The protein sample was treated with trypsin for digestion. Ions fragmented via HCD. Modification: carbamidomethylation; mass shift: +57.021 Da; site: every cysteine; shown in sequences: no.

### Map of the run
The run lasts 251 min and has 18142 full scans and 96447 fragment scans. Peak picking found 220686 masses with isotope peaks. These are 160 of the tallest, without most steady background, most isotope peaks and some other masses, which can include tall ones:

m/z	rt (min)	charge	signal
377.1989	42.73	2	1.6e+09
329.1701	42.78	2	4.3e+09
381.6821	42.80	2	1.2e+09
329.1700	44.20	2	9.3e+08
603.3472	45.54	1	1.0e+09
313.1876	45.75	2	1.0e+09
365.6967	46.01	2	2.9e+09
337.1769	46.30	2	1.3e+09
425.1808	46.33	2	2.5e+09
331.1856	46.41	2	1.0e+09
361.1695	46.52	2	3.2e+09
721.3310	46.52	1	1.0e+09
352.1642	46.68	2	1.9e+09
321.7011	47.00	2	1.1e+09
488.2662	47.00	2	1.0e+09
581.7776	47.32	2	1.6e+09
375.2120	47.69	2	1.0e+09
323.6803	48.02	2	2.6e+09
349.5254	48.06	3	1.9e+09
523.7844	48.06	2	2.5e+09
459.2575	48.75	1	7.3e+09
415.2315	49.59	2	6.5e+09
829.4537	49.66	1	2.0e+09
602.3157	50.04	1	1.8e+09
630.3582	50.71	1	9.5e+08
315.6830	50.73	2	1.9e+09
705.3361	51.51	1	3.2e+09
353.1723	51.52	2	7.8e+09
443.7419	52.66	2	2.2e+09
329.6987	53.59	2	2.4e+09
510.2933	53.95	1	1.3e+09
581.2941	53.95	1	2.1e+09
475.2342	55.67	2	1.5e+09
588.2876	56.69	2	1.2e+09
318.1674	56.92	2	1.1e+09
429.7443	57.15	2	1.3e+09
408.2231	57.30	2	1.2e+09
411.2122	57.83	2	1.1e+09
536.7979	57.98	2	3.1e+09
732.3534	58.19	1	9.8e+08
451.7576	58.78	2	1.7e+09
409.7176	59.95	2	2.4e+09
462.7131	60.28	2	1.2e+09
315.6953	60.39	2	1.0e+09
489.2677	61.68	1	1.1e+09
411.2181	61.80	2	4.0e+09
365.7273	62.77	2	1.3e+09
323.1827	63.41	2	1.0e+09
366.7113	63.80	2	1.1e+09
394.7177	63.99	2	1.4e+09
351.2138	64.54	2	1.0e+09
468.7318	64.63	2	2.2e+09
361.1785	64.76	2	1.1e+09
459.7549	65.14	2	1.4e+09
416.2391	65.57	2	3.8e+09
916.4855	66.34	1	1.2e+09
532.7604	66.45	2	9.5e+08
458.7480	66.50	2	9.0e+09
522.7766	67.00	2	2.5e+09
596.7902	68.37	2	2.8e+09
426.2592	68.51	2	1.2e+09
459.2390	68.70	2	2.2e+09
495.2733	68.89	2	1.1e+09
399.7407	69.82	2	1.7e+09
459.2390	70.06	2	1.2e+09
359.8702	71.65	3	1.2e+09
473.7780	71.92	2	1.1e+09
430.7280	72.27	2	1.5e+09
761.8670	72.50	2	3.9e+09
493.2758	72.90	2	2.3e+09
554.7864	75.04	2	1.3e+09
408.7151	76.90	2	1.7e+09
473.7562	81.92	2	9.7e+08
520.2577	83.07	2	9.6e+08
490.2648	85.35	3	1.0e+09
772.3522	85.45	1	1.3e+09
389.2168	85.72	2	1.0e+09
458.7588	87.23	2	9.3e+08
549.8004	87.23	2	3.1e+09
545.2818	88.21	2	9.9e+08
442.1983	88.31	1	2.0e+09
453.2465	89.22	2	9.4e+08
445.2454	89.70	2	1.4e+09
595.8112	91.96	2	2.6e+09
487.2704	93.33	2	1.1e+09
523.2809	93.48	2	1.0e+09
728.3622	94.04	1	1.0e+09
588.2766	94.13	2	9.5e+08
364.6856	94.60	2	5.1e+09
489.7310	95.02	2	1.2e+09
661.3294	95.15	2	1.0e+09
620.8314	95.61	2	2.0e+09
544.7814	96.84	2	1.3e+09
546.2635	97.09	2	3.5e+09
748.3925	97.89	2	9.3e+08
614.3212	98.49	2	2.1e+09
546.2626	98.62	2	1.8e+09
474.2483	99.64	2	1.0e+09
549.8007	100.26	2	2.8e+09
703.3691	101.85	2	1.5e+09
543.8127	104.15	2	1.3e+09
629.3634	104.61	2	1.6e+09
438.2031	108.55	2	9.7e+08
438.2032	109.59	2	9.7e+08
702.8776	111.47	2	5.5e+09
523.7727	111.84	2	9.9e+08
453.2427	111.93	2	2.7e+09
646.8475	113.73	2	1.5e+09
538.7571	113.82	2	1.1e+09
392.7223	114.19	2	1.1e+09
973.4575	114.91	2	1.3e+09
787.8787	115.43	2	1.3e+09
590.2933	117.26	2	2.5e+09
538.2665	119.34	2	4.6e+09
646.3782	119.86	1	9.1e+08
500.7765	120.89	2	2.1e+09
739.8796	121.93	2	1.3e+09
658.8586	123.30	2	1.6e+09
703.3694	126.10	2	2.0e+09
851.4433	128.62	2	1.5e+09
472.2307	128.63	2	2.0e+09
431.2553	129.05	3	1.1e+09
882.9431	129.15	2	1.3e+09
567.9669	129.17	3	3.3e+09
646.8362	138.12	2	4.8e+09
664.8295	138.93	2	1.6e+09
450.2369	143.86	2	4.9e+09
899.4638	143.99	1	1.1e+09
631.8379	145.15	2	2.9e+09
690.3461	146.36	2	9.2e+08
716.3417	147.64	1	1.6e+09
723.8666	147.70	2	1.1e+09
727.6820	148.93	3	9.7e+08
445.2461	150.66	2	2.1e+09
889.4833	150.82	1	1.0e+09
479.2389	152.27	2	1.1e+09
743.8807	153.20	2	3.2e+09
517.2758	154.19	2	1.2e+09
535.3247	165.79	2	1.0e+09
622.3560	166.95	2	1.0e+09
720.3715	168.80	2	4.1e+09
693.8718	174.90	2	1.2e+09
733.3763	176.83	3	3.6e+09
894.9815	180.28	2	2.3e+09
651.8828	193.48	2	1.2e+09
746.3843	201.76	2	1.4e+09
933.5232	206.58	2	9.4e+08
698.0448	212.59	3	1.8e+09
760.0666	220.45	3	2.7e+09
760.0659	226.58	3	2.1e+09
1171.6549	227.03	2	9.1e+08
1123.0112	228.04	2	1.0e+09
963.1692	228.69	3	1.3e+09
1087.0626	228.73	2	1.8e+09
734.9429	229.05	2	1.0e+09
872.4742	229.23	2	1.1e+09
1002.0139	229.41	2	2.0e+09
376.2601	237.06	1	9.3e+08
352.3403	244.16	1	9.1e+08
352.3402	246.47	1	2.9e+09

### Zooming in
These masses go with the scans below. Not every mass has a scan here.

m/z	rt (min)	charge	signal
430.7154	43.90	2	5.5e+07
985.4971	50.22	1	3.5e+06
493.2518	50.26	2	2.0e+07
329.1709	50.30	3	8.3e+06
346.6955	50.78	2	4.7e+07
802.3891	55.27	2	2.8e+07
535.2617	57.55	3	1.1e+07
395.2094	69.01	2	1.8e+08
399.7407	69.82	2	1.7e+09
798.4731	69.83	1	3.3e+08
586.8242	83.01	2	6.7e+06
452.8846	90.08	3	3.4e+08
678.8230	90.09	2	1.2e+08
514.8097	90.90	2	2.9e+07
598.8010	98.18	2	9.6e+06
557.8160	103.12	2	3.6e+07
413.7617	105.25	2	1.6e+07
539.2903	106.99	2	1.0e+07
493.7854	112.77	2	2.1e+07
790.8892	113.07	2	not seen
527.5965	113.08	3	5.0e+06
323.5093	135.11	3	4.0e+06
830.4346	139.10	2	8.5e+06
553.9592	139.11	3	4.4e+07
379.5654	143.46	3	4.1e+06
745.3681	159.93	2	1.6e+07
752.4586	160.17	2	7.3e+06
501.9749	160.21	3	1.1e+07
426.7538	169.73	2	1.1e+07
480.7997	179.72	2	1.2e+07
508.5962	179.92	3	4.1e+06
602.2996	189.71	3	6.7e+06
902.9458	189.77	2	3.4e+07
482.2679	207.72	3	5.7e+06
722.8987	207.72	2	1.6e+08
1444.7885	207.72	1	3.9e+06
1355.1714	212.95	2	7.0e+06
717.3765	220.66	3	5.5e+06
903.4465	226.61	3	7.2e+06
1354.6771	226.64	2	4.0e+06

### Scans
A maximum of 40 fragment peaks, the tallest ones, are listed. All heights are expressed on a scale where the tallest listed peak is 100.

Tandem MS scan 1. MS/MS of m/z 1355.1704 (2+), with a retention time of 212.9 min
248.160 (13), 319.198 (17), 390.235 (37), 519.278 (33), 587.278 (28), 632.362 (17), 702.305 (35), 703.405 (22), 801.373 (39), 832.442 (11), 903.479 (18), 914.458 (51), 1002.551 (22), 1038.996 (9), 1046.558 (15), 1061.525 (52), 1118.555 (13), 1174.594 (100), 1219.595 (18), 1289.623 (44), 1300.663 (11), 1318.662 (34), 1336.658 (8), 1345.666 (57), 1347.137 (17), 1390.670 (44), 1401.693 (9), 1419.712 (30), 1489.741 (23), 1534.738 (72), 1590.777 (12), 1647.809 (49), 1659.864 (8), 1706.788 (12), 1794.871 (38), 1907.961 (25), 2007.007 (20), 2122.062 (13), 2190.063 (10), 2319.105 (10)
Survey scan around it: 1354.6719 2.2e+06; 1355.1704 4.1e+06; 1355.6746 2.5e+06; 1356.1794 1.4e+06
Fragment ions: 248.160: y2 | 319.198: y3 | 390.235: y4 | 519.278: y5 | 632.362: y6 | 703.405: y7 | 832.442: y8 | 903.479: y9 | 1002.551: y10 | 1174.594: y12 | 1289.623: y13 | 1390.670: y14 | 1489.741: y15 | 1590.777: y16 | 1647.809: y17 | 1794.871: y18 | 1907.961: y19 | 2122.062: y21 | 587.278: b6 | 702.305: b7 | 801.373: b8 | 914.458: b9 | 1061.525: b10 | 1118.555: b11 | 1219.595: b12 | 1318.662: b13 | 1419.712: b14 | 1534.738: b15 | 1706.788: b17 | 1038.996: b21^2 | 2190.063: b22 | 2319.105: b23 | 1300.663: b13-18 | 1401.693: b14-18 | 1345.666: precursor-18^2
Best hit: KQTGGDDVLFGTVTN[Deamidated]GDVAEAIEAATK isolated at M+1 90%

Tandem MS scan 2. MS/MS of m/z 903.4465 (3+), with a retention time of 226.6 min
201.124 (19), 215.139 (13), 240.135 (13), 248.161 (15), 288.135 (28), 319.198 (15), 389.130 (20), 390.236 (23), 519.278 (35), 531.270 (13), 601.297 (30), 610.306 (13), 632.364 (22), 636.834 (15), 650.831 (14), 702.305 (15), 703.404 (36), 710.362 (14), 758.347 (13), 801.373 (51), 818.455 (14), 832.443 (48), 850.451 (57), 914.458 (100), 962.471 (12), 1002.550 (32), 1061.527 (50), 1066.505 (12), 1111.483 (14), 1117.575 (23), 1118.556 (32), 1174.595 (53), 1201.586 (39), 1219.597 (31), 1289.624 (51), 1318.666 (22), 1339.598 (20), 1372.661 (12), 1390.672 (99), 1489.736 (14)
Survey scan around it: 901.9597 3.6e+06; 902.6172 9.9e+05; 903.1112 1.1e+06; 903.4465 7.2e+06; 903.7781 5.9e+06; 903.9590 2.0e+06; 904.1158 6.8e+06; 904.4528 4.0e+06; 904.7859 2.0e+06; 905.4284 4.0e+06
Fragment ions: 248.161: y2 | 319.198: y3 | 390.236: y4 | 519.278: y5 | 632.364: y6 | 703.404: y7 | 832.443: y8 | 1002.550: y10 | 1117.575: y11 | 1174.595: y12 | 1289.624: y13 | 1390.672: y14 | 1489.736: y15 | 702.305: b7 | 801.373: b8 | 914.458: b9 | 1061.527: b10 | 531.270: b10^2 | 1118.556: b11 | 1219.597: b12 | 610.306: b12^2 | 1318.666: b13 | 710.362: b14^2 | 1372.661: y14-18 | 240.135: b2-17 | 1201.586: b12-18 | 601.297: b12-18^2 | 650.831: b13-18^2 | 201.124: TV internal | 389.130: TN[Deamidated]GD internal
Best hit: KQTGGDDVLFGTVTN[Deamidated]GDVAEAIEAATK 99%

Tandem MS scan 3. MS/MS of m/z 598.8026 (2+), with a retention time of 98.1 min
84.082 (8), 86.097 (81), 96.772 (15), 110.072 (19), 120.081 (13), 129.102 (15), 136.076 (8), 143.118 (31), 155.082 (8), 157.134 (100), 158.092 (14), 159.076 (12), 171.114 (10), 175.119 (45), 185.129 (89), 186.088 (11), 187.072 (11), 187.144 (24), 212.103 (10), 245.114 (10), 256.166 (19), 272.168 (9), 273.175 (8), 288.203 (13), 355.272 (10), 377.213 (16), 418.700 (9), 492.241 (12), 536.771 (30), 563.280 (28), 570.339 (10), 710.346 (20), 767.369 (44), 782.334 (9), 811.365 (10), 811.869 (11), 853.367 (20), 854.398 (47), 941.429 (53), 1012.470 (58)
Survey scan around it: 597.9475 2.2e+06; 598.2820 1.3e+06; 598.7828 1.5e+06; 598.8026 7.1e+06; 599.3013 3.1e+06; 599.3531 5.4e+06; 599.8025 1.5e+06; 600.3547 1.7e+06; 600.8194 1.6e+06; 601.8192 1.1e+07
Fragment ions: 175.119: y1 | 377.213: y3 | 492.241: y4 | 563.280: y5 | 710.346: y6 | 767.369: y7 | 854.398: y8 | 941.429: y9 | 1012.470: y10 | 185.129: b2 | 256.166: b3 | 158.092: y1-17 | 418.700: y8-18^2 | 157.134: a2 | 159.076: AS internal | 187.072: AD internal | 86.097: imm L/I | 120.081: imm F
Best hit: ALASSGFADTTR 99%

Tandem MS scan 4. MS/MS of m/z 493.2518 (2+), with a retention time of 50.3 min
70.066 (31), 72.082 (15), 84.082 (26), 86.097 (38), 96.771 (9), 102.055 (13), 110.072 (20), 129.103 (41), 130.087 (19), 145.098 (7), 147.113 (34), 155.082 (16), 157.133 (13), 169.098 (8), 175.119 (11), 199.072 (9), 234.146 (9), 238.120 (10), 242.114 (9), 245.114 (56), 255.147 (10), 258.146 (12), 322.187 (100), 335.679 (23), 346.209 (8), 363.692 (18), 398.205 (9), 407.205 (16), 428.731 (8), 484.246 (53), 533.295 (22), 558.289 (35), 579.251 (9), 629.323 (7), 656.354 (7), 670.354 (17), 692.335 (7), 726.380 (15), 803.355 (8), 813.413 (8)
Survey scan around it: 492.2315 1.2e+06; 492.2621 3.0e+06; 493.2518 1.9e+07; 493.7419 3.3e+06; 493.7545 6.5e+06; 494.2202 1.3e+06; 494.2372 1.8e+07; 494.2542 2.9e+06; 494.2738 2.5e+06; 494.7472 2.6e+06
Fragment ions: 147.113: y1 | 533.295: y5 | 670.354: y6 | 335.679: y6^2 | 428.731: y8^2 | 129.103: y1-18 | 130.087: y1-17 | 258.146: y2-18 | 199.072: b2-18 | 579.251: b6-18 | 692.335: b7-18 | 102.055: a1 | 484.246: precursor-18^2 | 72.082: imm V | 84.082: imm K-17 | 86.097: imm L/I | 110.072: imm H
Best hit: ESVHGSIEK 99%

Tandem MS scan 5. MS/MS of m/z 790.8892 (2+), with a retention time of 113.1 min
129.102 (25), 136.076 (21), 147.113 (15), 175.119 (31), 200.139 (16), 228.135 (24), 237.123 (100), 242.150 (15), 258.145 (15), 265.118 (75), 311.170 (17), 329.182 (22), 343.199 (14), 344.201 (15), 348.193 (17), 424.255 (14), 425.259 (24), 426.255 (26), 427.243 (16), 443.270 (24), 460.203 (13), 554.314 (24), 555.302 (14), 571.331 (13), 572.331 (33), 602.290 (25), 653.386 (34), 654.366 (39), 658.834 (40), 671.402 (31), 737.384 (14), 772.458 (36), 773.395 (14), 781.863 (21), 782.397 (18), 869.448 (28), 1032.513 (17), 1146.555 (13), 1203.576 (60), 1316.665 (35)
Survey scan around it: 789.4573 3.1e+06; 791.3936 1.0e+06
Fragment ions: 147.113: y1 | 869.448: y7 | 1032.513: y8 | 1146.555: y9 | 1203.576: y10 | 602.290: y10^2 | 1316.665: y11 | 658.834: y11^2 | 265.118: b2 | 129.102: y1-18 | 258.145: y2-17 | 237.123: a2 | 136.076: imm Y
Best hit: TYLGNYSQHLEQK 99%

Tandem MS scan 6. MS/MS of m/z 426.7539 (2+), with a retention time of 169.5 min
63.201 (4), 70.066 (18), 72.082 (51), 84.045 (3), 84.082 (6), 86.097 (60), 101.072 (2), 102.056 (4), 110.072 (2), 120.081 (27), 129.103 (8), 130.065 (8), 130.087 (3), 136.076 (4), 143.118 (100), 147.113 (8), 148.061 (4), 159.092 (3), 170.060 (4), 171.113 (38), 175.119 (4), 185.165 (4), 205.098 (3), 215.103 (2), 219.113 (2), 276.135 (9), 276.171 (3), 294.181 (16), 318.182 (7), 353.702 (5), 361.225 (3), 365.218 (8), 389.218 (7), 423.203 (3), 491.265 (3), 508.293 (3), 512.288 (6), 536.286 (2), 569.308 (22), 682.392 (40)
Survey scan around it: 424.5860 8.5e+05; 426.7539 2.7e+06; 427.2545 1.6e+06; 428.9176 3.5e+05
Fragment ions: 147.113: y1 | 294.181: y2 | 365.218: y3 | 512.288: y4 | 569.308: y5 | 682.392: y6 | 171.113: b2 | 129.103: y1-18 | 130.087: y1-17 | 276.171: y2-18 | 143.118: a2 | 205.098: GF internal | 219.113: FA internal | 276.135: GFA internal | 318.182: LGF internal | 389.218: LGFA internal | 423.203: GFAF internal | 72.082: imm V | 84.082: imm K-17 | 86.097: imm L/I | 120.081: imm F
Best hit: AVLGFAFK 99%

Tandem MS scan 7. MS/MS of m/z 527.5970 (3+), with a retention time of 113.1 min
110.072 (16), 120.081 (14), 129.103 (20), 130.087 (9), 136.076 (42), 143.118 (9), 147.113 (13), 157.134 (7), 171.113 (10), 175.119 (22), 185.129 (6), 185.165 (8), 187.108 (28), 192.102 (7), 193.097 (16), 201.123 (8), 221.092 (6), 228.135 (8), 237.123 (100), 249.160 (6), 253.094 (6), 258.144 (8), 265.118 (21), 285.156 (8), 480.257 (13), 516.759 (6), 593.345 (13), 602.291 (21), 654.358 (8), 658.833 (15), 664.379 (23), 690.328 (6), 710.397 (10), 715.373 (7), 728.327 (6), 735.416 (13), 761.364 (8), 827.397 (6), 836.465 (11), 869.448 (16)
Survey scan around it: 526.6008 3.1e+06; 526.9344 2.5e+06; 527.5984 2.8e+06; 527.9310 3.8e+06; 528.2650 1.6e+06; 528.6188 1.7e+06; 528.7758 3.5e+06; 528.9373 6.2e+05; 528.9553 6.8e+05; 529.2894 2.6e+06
The same neutral mass as scan 5, at another charge and at about the same time. Recurring here: scan 5's b2, y1, y7, y10^2 and y11^2.
Fragment ions: 147.113: y1 | 654.358: y5 | 869.448: y7 | 516.759: y8^2 | 602.291: y10^2 | 658.833: y11^2 | 265.118: b2 | 129.103: y1-18 | 130.087: y1-17 | 258.144: y2-17 | 237.123: a2 | 143.118: LG-28 internal | 171.113: LG internal | 285.156: LGN internal | 110.072: imm H | 136.076: imm Y
Best hit: TYLGNYSQHLEQK 99%

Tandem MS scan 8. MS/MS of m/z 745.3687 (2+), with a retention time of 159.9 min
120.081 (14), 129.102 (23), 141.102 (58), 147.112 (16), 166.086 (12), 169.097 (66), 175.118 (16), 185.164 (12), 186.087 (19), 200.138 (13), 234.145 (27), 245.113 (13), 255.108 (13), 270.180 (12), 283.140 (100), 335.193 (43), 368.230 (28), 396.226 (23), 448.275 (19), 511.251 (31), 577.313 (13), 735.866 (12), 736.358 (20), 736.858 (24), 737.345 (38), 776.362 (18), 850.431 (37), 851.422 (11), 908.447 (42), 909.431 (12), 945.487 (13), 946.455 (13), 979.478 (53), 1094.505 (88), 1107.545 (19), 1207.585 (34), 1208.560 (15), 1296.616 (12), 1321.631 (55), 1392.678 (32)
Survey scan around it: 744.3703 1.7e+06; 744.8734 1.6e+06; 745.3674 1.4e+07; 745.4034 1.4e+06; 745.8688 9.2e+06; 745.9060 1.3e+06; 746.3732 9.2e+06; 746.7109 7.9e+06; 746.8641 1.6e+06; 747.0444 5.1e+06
Fragment ions: 147.112: y1 | 234.145: y2 | 335.193: y3 | 448.275: y4 | 577.313: y5 | 737.345: y6 | 850.431: y7 | 979.478: y8 | 1094.505: y9 | 1207.585: y10 | 1321.631: y11 | 1392.678: y12 | 169.097: b2 | 283.140: b3 | 396.226: b4 | 511.251: b5 | 129.102: y1-18 | 141.102: a2 | 368.230: a4 | 736.358: precursor-18^2 | 736.858: precursor-17^2 | 186.087: AN internal
Best hit: PANLDELCEITSK 99%

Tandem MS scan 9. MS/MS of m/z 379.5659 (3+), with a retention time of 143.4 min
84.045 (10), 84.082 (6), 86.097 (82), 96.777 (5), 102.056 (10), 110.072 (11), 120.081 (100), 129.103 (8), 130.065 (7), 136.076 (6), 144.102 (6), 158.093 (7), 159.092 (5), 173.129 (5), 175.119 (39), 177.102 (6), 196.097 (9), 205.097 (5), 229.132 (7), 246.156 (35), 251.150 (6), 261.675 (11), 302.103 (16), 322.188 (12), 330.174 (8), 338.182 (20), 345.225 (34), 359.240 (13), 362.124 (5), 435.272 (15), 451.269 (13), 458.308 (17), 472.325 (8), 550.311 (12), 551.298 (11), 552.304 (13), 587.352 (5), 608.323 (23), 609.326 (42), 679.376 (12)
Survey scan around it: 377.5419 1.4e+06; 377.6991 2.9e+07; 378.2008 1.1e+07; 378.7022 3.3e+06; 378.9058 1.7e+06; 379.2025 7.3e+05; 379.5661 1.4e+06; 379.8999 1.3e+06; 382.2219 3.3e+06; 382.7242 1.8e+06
Fragment ions: 175.119: y1 | 246.156: y2 | 345.225: y3 | 458.308: y4 | 587.352: y5 | 338.182: b3 | 451.269: b4 | 679.376: b6 | 158.093: y1-17 | 229.132: y2-17 | 173.129: a2 | 251.150: IH internal | 84.045: imm E-18 | 86.097: imm L/I | 102.056: imm E | 110.072: imm H
Best hit: SIHLVELVAR 99%

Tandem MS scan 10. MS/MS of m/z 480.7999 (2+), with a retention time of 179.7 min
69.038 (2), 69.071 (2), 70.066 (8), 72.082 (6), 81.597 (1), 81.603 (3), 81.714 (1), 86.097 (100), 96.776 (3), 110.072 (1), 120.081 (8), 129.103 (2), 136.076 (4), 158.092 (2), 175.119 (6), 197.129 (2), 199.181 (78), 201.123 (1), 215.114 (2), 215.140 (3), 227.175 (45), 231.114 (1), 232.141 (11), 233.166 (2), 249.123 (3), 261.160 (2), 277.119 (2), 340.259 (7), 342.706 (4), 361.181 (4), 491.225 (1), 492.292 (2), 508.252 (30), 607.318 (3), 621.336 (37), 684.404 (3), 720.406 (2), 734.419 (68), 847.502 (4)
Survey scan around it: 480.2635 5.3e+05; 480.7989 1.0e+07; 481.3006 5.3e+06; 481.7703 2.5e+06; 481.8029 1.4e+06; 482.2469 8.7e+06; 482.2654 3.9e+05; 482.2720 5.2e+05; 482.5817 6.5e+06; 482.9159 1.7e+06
Fragment ions: 175.119: y1 | 232.141: y2 | 361.181: y3 | 508.252: y4 | 621.336: y5 | 734.419: y6 | 847.502: y7 | 227.175: b2 | 340.259: b3 | 158.092: y1-17 | 215.114: y2-17 | 491.225: y4-17 | 199.181: a2 | 233.166: LF-28 internal | 249.123: FE-28 internal | 261.160: LF internal | 277.119: FE internal | 86.097: imm L/I | 120.081: imm F
Best hit: IILLFEGR 99%

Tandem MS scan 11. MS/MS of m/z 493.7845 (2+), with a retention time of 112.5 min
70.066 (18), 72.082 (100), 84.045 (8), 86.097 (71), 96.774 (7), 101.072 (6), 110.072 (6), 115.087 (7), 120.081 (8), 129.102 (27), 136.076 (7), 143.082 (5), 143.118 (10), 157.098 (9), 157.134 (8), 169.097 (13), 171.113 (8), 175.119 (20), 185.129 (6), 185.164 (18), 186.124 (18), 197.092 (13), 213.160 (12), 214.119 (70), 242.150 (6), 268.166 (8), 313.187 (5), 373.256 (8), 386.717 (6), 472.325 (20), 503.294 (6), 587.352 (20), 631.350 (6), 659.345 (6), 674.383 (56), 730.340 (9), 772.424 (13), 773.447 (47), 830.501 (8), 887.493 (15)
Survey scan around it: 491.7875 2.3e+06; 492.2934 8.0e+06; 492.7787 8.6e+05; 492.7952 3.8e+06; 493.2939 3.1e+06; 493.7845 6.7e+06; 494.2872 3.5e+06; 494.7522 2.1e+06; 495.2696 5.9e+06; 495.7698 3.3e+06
Fragment ions: 175.119: y1 | 373.256: y3 | 472.325: y4 | 587.352: y5 | 674.383: y6 | 773.447: y7 | 887.493: y8 | 214.119: b2 | 313.187: b3 | 197.092: b2-17 | 186.124: a2 | 72.082: imm V
Best hit: VNVSDVVVR 99%

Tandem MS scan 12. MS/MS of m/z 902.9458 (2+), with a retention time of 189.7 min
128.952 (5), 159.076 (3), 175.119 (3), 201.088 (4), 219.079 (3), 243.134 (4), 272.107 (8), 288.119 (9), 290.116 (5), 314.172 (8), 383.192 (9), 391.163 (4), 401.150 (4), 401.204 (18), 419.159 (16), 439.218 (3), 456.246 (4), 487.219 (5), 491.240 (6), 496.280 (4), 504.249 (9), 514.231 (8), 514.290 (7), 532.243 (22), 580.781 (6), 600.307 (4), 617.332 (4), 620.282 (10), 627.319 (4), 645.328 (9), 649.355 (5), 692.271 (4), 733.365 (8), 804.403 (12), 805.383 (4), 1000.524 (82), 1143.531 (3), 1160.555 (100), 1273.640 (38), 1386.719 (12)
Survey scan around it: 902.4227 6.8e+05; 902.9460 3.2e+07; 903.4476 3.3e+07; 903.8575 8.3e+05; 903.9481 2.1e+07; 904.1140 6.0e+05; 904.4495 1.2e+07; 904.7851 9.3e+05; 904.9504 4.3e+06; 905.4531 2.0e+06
Fragment ions: 175.119: y1 | 491.240: y4 | 620.282: y5 | 733.365: y6 | 804.403: y7 | 1000.524: y9 | 1160.555: y10 | 580.781: y10^2 | 1273.640: y11 | 1386.719: y12 | 219.079: b2 | 290.116: b3 | 419.159: b4 | 532.243: b5 | 645.328: b6 | 1143.531: y10-17 | 272.107: b3-18 | 401.150: b4-18 | 514.231: b5-18 | 627.319: b6-18 | 391.163: a4 | 504.249: a5 | 617.332: a6 | 159.076: SA internal | 201.088: AE internal | 243.134: EL internal | 288.119: SAE internal | 314.172: AEL internal | 401.204: SAEL internal
Best hit: MSAELICPVAIEQGMR 95%

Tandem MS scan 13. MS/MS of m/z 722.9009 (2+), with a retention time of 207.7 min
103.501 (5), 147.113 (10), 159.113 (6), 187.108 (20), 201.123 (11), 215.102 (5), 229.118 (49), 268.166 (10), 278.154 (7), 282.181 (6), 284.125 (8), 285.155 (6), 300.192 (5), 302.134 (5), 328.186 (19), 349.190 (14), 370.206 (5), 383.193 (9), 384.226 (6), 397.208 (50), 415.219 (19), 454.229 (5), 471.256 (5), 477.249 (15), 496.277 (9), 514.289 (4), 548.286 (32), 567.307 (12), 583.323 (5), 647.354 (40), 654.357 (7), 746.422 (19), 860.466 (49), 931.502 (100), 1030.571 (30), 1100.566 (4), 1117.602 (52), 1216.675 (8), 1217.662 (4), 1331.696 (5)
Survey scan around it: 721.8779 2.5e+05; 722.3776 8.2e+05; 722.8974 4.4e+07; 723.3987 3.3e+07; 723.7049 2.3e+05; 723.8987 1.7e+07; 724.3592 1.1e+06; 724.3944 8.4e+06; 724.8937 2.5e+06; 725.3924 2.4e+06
Fragment ions: 147.113: y1 | 278.154: y2 | 349.190: y3 | 477.249: y4 | 548.286: y5 | 647.354: y6 | 746.422: y7 | 860.466: y8 | 931.502: y9 | 1030.571: y10 | 1117.602: y11 | 1216.675: y12 | 1331.696: y13 | 229.118: b2 | 328.186: b3 | 415.219: b4 | 514.289: b5 | 397.208: b4-18 | 496.277: b5-18 | 201.123: a2 | 300.192: a3 | 159.113: VS-28 internal | 187.108: VS internal | 215.102: DV internal | 284.125: DVS-18 internal | 285.155: VAN internal | 302.134: DVS internal | 370.206: VAQA internal | 384.226: VANV internal
Best hit: LDVSVANVVAQAMK 99%

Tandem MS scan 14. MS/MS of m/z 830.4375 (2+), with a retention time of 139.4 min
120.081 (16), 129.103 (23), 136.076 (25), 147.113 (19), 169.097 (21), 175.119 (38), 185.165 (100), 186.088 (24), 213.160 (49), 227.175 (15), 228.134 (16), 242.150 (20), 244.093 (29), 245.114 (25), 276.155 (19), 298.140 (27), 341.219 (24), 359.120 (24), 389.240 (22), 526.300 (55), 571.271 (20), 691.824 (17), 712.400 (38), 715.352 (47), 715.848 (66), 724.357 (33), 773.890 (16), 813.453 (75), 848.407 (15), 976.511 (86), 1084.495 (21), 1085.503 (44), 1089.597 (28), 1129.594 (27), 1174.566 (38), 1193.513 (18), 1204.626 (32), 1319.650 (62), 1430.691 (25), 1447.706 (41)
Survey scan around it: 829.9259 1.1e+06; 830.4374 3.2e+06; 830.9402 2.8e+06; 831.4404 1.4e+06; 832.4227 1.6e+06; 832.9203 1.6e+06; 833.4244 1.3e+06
Fragment ions: 147.113: y1 | 276.155: y2 | 389.240: y3 | 526.300: y4 | 712.400: y6 | 813.453: y7 | 976.511: y8 | 1089.597: y9 | 1204.626: y10 | 1319.650: y11 | 1447.706: y12 | 724.357: y12^2 | 773.890: y13^2 | 213.160: b2 | 341.219: b3 | 571.271: b5 | 129.103: y1-18 | 1430.691: y12-17 | 715.352: y12-18^2 | 715.848: y12-17^2 | 185.165: a2 | 228.134: VQ internal | 244.093: QD internal | 359.120: QDD internal | 136.076: imm Y
Best hit: LVQDDLYTSVHIEK 99%

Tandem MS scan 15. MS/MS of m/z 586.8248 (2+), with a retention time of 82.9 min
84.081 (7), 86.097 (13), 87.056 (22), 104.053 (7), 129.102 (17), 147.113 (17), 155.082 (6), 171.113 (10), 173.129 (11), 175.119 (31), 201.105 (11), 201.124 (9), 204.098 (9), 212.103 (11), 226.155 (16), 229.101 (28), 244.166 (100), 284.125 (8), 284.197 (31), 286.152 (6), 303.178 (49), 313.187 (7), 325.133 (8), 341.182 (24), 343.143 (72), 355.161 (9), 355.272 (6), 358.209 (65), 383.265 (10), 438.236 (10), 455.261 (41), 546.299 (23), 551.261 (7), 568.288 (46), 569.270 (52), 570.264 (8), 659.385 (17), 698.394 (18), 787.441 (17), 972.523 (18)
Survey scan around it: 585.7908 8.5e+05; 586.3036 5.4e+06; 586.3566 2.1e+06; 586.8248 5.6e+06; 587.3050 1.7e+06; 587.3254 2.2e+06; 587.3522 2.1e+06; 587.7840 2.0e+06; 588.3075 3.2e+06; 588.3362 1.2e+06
Fragment ions: 175.119: y1 | 546.299: y6 | 659.385: y7 | 787.441: y9 | 972.523: y12 | 201.124: b2 | 173.129: a2 | 86.097: imm L/I
Best hit: VTGGAGAIGAATAR 90%

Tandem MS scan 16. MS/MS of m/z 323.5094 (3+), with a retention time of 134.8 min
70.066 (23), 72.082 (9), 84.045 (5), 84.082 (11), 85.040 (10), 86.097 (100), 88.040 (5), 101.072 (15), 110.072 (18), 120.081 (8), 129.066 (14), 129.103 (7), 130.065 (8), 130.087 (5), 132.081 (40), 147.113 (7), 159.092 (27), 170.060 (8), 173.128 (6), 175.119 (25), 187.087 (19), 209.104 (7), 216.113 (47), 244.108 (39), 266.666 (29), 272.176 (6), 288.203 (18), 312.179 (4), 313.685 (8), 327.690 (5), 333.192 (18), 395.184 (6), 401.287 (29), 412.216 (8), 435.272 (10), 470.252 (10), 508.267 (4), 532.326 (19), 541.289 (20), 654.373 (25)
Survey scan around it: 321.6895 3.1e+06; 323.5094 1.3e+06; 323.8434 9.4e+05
Fragment ions: 147.113: y1 | 333.192: y2 | 470.252: y3 | 541.289: y4 | 654.373: y5 | 327.690: y5^2 | 129.066: b2 | 129.103: y1-18 | 130.087: y1-17 | 412.216: y6-17^2 | 101.072: a2 | 395.184: AHW internal | 508.267: WLAH internal | 84.082: imm K-17 | 86.097: imm L/I | 110.072: imm H | 159.092: imm W
Best hit: AGWLAHWK 99%

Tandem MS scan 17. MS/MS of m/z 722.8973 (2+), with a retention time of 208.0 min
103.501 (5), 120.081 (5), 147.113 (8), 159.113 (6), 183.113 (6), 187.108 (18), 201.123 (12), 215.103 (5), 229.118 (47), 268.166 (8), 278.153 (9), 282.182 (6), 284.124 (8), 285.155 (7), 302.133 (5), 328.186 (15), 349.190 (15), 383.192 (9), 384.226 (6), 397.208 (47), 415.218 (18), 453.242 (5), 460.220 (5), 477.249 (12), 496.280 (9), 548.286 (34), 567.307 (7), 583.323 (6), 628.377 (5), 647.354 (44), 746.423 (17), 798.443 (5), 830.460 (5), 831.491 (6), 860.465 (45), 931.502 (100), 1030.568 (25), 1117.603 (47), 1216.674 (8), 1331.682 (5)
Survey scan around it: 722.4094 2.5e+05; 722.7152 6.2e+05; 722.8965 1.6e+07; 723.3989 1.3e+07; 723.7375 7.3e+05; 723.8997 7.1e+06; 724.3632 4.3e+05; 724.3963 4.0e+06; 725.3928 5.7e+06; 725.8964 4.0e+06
Same precursor as scan 13 and at about the same time. Shared peaks include that scan's y5, y6, y7, y8, y9, y10, y11 and y12.
Fragment ions: 147.113: y1 | 278.153: y2 | 349.190: y3 | 477.249: y4 | 548.286: y5 | 647.354: y6 | 746.423: y7 | 860.465: y8 | 931.502: y9 | 1030.568: y10 | 1117.603: y11 | 1216.674: y12 | 229.118: b2 | 328.186: b3 | 415.218: b4 | 798.443: b8 | 460.220: y4-17 | 397.208: b4-18 | 496.280: b5-18 | 567.307: b6-18 | 201.123: a2 | 159.113: VS-28 internal | 187.108: VS internal | 215.103: DV internal | 284.124: DVS-18 internal | 285.155: VAN internal | 302.133: DVS internal | 384.226: VANV internal
Best hit: LDVSVANVVAQAMK 99%

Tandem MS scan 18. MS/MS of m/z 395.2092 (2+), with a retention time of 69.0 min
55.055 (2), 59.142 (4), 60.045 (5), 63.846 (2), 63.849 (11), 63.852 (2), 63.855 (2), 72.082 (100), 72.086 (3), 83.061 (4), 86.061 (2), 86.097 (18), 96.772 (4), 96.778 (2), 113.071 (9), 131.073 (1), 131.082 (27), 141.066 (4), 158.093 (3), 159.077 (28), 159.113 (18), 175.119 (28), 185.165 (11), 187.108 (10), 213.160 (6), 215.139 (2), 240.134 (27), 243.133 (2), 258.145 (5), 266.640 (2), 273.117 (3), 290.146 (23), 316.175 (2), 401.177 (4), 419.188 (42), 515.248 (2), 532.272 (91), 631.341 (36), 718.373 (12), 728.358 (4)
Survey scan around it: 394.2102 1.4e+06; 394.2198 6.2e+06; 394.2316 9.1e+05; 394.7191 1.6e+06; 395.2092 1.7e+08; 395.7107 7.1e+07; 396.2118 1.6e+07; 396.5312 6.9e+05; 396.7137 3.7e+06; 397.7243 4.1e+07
Fragment ions: 175.119: y1 | 290.146: y2 | 419.188: y3 | 532.272: y4 | 266.640: y4^2 | 631.341: y5 | 316.175: y5^2 | 718.373: y6 | 159.077: b2 | 258.145: b3 | 158.093: y1-17 | 273.117: y2-17 | 401.177: y3-18 | 515.248: y4-17 | 141.066: b2-18 | 240.134: b3-18 | 131.082: a2 | 159.113: SV-28 internal | 185.165: VL-28 internal | 187.108: SV internal | 213.160: VL internal | 215.139: LE-28 internal | 243.133: LE internal | 60.045: imm S | 72.082: imm V | 86.097: imm L/I
Best hit: ASVLEDR 99%

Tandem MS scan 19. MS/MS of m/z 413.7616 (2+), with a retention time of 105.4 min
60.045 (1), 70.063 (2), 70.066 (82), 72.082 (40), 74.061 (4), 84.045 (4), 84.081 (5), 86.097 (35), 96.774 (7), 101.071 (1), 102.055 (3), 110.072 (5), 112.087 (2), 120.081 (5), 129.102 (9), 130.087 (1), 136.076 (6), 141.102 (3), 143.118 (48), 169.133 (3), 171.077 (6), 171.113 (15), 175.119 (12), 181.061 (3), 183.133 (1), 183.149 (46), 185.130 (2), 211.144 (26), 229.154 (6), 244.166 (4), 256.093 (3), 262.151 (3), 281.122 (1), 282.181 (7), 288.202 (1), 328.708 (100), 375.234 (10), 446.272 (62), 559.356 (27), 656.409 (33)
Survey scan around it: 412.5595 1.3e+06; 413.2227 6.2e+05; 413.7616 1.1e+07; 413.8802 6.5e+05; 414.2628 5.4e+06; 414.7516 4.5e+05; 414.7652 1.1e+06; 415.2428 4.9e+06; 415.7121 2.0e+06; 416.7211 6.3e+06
Fragment ions: 175.119: y1 | 262.151: y2 | 375.234: y3 | 446.272: y4 | 559.356: y5 | 656.409: y6 | 328.708: y6^2 | 171.113: b2 | 143.118: a2 | 183.149: PL-28 internal | 185.130: LA internal | 211.144: PL internal | 282.181: PLA internal | 60.045: imm S | 70.066: imm P | 72.082: imm V | 86.097: imm L/I | 112.087: imm R-17
Best hit: AVPLAISR 95%

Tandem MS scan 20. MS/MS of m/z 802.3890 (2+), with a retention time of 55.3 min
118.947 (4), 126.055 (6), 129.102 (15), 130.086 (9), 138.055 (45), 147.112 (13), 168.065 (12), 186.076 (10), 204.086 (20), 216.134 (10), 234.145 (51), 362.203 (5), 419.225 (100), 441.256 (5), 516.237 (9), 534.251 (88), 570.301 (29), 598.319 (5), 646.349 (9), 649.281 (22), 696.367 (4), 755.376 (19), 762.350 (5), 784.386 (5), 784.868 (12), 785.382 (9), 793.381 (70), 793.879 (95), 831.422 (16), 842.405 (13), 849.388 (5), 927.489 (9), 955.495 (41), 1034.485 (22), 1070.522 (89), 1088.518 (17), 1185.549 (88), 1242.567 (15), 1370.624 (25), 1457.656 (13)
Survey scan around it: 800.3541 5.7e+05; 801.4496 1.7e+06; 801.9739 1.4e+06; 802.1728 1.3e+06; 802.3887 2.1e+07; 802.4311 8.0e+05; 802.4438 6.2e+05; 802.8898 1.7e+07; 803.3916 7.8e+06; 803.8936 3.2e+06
Fragment ions: no assignments
Best hit: no confident match

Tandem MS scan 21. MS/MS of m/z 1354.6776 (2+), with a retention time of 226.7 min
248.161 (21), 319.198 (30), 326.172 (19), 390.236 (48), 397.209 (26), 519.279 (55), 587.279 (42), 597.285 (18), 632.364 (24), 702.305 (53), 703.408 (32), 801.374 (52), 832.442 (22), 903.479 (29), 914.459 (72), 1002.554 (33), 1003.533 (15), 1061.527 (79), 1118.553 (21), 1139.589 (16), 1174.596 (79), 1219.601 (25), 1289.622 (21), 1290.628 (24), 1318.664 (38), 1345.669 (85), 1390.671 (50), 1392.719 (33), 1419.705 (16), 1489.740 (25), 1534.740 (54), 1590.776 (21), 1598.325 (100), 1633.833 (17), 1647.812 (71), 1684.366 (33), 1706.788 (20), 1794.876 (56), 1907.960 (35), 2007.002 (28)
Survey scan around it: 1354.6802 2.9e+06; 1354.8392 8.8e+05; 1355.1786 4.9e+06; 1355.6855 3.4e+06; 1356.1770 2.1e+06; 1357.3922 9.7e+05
The same neutral mass as scan 2, at another charge and at about the same time. Recurring here: scan 2's y5, y6, y8, y10, y12, y13, y14 and y15.
Fragment ions: 248.161: y2 | 319.198: y3 | 390.236: y4 | 519.279: y5 | 632.364: y6 | 832.442: y8 | 903.479: y9 | 1002.554: y10 | 1174.596: y12 | 1289.622: y13 | 1390.671: y14 | 1489.740: y15 | 1590.776: y16 | 1647.812: y17 | 1794.876: y18 | 1907.960: y19 | 1290.628: y26^2 | 587.279: b6 | 702.305: b7 | 801.374: b8 | 914.459: b9 | 1061.527: b10 | 1118.553: b11 | 1219.601: b12 | 1318.664: b13 | 1419.705: b14 | 1534.740: b15 | 1706.788: b17 | 1345.669: precursor-18^2
Best hit: KQTGGDDVLFGTVTN[Deamidated]GDVAEAIEAATK 99%

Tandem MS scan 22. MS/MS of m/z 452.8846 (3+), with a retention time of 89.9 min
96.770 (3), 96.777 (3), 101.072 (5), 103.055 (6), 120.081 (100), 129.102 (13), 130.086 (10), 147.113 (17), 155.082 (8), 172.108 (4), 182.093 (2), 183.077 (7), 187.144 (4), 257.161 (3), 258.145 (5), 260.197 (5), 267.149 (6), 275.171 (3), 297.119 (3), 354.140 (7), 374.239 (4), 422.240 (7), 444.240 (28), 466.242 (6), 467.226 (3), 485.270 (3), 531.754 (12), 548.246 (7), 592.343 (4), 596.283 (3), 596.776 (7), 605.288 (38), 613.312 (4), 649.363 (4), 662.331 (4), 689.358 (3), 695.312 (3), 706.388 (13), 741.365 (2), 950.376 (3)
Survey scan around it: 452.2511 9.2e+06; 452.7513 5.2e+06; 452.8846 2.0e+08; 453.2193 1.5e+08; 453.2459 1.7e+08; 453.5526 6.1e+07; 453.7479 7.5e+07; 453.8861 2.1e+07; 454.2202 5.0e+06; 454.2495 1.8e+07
Fragment ions: 147.113: y1 | 260.197: y2 | 374.239: y3 | 662.331: y5 | 531.754: y8^2 | 605.288: y9^2 | 695.312: b5 | 129.102: y1-18 | 130.086: y1-17 | 485.270: y4-17 | 596.283: y9-18^2 | 596.776: y9-17^2 | 267.149: a2 | 548.246: FRED internal | 101.072: imm Q | 120.081: imm F
Best hit: FFREDCQNLK 99%

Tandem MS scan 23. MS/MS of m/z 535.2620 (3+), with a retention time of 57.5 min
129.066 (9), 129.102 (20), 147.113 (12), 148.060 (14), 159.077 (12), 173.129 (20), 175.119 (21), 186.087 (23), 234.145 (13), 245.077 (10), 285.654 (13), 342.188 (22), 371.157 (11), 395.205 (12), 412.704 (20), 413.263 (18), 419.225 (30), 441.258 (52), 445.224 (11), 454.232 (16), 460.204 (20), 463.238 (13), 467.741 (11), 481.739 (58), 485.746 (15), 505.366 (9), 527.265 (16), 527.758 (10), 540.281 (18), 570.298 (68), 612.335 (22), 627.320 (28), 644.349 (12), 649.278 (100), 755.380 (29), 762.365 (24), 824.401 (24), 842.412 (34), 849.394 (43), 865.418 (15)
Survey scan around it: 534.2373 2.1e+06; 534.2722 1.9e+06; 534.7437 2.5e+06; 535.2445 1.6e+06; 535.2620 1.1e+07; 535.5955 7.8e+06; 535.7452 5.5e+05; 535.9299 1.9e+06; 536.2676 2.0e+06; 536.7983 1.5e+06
Fragment ions: no assignments
Best hit: no reliable match

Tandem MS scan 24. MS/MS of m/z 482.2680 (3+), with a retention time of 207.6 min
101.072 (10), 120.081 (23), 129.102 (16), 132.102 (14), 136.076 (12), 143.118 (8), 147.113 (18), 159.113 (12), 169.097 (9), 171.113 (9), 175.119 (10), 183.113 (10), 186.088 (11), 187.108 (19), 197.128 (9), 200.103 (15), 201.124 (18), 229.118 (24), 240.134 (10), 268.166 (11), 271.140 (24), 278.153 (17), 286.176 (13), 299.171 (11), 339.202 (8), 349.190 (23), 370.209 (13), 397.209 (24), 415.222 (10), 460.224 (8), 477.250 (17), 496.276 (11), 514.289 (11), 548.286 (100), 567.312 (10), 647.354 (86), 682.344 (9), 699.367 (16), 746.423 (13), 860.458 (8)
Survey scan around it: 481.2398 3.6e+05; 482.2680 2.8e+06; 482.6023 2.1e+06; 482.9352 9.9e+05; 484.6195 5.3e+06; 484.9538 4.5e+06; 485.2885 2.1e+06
The same neutral mass as scan 17, at another charge and at about the same time. The peaks in common include that scan's y1, y2, y3, y4, y5, y6, y7 and y8.
Fragment ions: 147.113: y1 | 278.153: y2 | 349.190: y3 | 477.250: y4 | 548.286: y5 | 647.354: y6 | 746.423: y7 | 860.458: y8 | 229.118: b2 | 415.222: b4 | 514.289: b5 | 699.367: b7 | 129.102: y1-18 | 460.224: y4-17 | 397.209: b4-18 | 496.276: b5-18 | 567.312: b6-18 | 682.344: b7-17 | 201.124: a2 | 143.118: VA-28 internal | 159.113: VS-28 internal | 169.097: VS-18 internal | 171.113: VA internal | 186.088: AN internal | 187.108: VS internal | 200.103: AQ internal | 268.166: VSV-18 internal | 271.140: AQA internal | 286.176: VSV internal | 299.171: VAQ internal | 370.209: VAQA internal | 101.072: imm Q
Best hit: LDVSVANVVAQAMK 99%

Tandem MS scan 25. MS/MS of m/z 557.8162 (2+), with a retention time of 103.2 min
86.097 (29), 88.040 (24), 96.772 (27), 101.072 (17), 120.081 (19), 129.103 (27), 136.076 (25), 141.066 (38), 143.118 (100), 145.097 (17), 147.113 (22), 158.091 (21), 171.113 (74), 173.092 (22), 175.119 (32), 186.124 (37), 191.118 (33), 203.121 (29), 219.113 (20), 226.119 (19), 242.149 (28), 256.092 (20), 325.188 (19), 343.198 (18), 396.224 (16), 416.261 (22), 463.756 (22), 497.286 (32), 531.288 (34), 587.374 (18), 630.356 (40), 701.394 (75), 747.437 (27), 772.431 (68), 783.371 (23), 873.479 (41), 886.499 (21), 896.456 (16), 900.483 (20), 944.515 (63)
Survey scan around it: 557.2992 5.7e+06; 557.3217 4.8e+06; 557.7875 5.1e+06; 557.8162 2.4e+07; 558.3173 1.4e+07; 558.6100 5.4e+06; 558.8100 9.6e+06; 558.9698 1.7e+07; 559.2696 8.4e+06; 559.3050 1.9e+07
Fragment ions: 175.119: y1 | 416.261: y3 | 531.288: y4 | 630.356: y5 | 701.394: y6 | 772.431: y7 | 873.479: y8 | 944.515: y9 | 171.113: b2 | 242.149: b3 | 343.198: b4 | 158.091: y1-17 | 463.756: y9-18^2 | 325.188: b4-18 | 396.224: b5-18 | 143.118: a2 | 145.097: AT-28 internal | 173.092: AT internal | 86.097: imm L/I | 88.040: imm D | 101.072: imm Q
Best hit: AVATAAVDQIR 99%

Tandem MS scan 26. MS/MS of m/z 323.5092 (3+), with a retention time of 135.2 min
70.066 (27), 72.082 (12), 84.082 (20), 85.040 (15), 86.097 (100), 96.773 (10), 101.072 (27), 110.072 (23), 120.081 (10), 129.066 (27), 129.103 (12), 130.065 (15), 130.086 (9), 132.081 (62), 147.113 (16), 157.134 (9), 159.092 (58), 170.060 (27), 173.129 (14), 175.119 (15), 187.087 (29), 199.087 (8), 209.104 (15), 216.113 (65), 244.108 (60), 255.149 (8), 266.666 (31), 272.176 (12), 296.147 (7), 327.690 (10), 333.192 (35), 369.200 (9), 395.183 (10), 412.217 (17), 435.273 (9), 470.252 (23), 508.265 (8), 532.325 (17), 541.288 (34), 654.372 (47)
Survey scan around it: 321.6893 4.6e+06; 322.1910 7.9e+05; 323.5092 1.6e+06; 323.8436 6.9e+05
Same precursor as scan 16 and at about the same time. Shared peaks include scan 16's b2, y1, y2, y3, y4, y5 and y5^2.
Fragment ions: 147.113: y1 | 333.192: y2 | 470.252: y3 | 541.288: y4 | 654.372: y5 | 327.690: y5^2 | 129.066: b2 | 129.103: y1-18 | 130.086: y1-17 | 412.217: y6-17^2 | 101.072: a2 | 209.104: AH internal | 216.113: GW-28 internal | 244.108: GW internal | 395.183: AHW internal | 508.265: WLAH internal | 84.082: imm K-17 | 86.097: imm L/I | 110.072: imm H | 159.092: imm W
Best hit: AGWLAHWK 99%

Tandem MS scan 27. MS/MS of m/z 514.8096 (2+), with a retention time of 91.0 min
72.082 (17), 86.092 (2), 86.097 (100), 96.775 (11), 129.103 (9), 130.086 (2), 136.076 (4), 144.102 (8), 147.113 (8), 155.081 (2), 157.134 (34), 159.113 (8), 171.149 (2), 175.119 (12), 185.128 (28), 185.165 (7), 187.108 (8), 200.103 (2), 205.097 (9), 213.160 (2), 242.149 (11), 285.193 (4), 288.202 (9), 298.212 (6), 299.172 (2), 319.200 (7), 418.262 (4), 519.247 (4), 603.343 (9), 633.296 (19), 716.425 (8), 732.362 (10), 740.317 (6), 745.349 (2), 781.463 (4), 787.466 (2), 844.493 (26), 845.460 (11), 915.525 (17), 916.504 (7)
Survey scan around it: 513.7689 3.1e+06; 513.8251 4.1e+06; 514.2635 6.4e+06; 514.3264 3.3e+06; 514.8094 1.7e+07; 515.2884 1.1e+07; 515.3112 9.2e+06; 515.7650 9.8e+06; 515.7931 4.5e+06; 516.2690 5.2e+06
Fragment ions: 147.113: y1 | 319.200: y3 | 603.343: y6 | 716.425: y7 | 787.466: y8 | 844.493: y9 | 915.525: y10 | 185.128: b2 | 242.149: b3 | 781.463: b9 | 129.103: y1-18 | 130.086: y1-17 | 157.134: a2 | 200.103: AGA internal | 299.172: AIN internal | 86.097: imm L/I
Best hit: IAGAINGLATK 99%

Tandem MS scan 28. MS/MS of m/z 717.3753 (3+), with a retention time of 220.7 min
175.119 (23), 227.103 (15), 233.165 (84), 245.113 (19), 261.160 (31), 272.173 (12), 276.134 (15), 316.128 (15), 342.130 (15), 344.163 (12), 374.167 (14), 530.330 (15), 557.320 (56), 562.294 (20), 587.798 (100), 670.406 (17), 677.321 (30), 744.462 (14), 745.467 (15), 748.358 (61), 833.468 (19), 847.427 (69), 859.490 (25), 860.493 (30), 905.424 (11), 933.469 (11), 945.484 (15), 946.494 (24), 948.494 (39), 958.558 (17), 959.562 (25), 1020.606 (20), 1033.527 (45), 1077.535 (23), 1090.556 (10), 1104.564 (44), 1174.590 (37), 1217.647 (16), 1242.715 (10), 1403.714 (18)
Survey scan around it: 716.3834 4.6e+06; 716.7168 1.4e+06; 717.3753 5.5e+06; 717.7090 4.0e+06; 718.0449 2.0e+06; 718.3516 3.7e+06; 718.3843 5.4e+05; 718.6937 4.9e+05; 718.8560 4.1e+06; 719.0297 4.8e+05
Fragment ions: 175.119: y1 | 860.493: y8 | 1104.564: y10 | 847.427: b8 | 946.494: b9 | 1174.590: b11
Best hit: AQGYSLNLVVEDSGVVETLR isolated at M+1 15% or GVTFNLTNLRDADLSGADLR isolated at M+2 5%

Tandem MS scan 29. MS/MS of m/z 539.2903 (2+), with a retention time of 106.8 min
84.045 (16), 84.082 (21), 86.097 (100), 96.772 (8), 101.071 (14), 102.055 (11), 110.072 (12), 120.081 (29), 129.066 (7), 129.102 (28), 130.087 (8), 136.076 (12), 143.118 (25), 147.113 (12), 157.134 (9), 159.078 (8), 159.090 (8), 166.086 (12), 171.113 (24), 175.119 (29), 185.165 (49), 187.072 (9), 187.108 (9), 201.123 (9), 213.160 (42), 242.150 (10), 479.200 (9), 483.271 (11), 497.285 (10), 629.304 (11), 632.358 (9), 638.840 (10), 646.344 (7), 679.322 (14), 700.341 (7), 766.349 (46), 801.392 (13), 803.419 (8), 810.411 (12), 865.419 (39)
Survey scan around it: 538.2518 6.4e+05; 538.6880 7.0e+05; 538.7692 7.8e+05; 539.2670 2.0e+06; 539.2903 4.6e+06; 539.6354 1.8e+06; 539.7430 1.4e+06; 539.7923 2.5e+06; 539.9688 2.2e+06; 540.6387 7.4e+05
Fragment ions: 175.119: y1 | 479.200: y4 | 679.322: y6 | 766.349: y7 | 865.419: y8 | 213.160: b2 | 185.165: a2 | 187.108: VS internal | 201.123: SL internal | 86.097: imm L/I
Best hit: VLVSSLCSGR 99%

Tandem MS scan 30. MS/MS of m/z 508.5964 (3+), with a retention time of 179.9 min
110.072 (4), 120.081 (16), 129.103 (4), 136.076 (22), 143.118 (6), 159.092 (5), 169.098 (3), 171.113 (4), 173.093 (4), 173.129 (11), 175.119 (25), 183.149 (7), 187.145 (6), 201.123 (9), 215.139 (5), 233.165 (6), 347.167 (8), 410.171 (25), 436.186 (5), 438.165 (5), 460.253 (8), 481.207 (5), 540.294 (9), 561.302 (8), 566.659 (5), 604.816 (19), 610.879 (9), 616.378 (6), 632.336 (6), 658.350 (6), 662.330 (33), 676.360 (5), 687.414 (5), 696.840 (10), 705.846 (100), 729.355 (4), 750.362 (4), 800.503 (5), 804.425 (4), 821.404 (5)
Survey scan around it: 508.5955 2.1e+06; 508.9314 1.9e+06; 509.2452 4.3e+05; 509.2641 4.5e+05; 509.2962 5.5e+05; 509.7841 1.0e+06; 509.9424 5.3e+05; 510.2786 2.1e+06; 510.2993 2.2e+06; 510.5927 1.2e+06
Fragment ions: 175.119: y1 | 347.167: y3 | 460.253: y4 | 561.302: y5 | 632.336: y6 | 604.816: y12^2 | 662.330: y13^2 | 705.846: y14^2 | 201.123: b2 | 750.362: b7 | 821.404: b8 | 696.840: y14-18^2 | 173.129: a2 | 143.118: VA-28 internal | 171.113: VA internal | 173.093: AT internal | 187.145: TL-28 internal | 215.139: TL internal
Best hit: ISDEALVAAATLGDR + a sodium ion in place of a proton (+21.982 Da) (site open) 90%

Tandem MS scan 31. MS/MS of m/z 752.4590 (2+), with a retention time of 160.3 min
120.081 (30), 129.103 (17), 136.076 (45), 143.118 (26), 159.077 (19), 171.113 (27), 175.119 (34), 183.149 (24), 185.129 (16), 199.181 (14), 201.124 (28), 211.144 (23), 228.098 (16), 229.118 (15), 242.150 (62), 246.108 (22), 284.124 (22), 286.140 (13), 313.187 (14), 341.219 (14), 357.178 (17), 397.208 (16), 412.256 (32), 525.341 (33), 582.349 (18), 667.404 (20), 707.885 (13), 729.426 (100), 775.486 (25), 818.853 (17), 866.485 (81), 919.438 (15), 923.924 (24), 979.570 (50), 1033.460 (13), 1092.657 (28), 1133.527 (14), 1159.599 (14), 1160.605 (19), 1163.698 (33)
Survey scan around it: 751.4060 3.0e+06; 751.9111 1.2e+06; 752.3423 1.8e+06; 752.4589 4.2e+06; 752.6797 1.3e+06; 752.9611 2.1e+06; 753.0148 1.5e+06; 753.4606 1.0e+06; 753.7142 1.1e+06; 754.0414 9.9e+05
Fragment ions: 175.119: y1 | 729.426: y7 | 866.485: y8 | 979.570: y9 | 1092.657: y10 | 1163.698: y11 | 582.349: y11^2 | 667.404: y13^2 | 171.113: b2 | 242.150: b3 | 341.219: b4 | 412.256: b5 | 525.341: b6 | 775.486: b8 | 143.118: a2 | 185.129: IA internal
Best hit: GIAVALLHPGLVSTR 99%

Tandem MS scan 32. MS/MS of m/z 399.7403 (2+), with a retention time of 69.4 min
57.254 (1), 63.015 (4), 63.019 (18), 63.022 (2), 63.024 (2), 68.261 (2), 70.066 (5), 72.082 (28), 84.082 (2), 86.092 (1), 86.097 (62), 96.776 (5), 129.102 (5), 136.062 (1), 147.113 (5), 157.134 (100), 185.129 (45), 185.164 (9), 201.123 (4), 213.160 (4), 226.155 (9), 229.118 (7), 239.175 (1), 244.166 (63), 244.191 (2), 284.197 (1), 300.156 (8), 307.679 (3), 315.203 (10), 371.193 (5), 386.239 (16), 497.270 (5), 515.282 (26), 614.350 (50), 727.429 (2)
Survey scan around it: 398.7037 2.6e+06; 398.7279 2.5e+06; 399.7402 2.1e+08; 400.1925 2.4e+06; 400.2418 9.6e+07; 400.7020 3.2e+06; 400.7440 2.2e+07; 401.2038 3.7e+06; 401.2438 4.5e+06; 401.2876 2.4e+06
Fragment ions: 147.113: y1 | 244.166: y2 | 315.203: y3 | 386.239: y4 | 515.282: y5 | 614.350: y6 | 307.679: y6^2 | 727.429: y7 | 185.129: b2 | 284.197: b3 | 129.102: y1-18 | 226.155: y2-18 | 497.270: y5-18 | 157.134: a2 | 185.164: LV-28 internal | 201.123: VE-28 internal | 213.160: LV internal | 229.118: VE internal | 300.156: VEA internal | 371.193: VEAA internal | 70.066: imm P | 72.082: imm V | 84.082: imm K-17 | 86.097: imm L/I
Best hit: ALVEAAPK 99%

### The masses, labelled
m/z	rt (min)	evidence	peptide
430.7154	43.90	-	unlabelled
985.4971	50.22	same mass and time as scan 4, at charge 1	ESVHGSIEK
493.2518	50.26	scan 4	ESVHGSIEK
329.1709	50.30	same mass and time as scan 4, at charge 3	ESVHGSIEK
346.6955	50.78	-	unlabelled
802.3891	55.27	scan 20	unlabelled
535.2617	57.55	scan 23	unlabelled
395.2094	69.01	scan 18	ASVLEDR
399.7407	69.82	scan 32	ALVEAAPK
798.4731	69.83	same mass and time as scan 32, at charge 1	ALVEAAPK
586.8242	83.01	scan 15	VTGGAGAIGAATAR
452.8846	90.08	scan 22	FFREDCQNLK
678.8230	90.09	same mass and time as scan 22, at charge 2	FFREDCQNLK
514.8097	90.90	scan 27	IAGAINGLATK
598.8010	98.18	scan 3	ALASSGFADTTR
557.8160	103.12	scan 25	AVATAAVDQIR
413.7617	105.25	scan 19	AVPLAISR
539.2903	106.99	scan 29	VLVSSLCSGR
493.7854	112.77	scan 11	VNVSDVVVR
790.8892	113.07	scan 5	TYLGNYSQHLEQK
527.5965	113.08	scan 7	TYLGNYSQHLEQK
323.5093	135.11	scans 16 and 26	AGWLAHWK
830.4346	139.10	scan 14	LVQDDLYTSVHIEK
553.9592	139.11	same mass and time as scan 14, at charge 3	LVQDDLYTSVHIEK
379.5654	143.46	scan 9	SIHLVELVAR
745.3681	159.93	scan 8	PANLDELCEITSK
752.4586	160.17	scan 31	GIAVALLHPGLVSTR
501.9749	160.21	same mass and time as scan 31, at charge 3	GIAVALLHPGLVSTR
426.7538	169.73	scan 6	AVLGFAFK
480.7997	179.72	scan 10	IILLFEGR
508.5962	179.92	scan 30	ISDEALVAAATLGDR plus a sodium ion in place of a proton (+21.982 Da), site not determined
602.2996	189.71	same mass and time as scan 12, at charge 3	MSAELICPVAIEQGMR
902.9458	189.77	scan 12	MSAELICPVAIEQGMR
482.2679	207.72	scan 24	LDVSVANVVAQAMK
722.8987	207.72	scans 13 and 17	LDVSVANVVAQAMK
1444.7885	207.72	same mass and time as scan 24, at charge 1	LDVSVANVVAQAMK
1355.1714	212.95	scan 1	KQTGGDDVLFGTVTN[Deamidated]GDVAEAIEAATK isolated at M+1
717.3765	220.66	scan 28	AQGYSLNLVVEDSGVVETLR isolated at M+1 (only a guess)
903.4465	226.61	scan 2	KQTGGDDVLFGTVTN[Deamidated]GDVAEAIEAATK
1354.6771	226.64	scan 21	KQTGGDDVLFGTVTN[Deamidated]GDVAEAIEAATK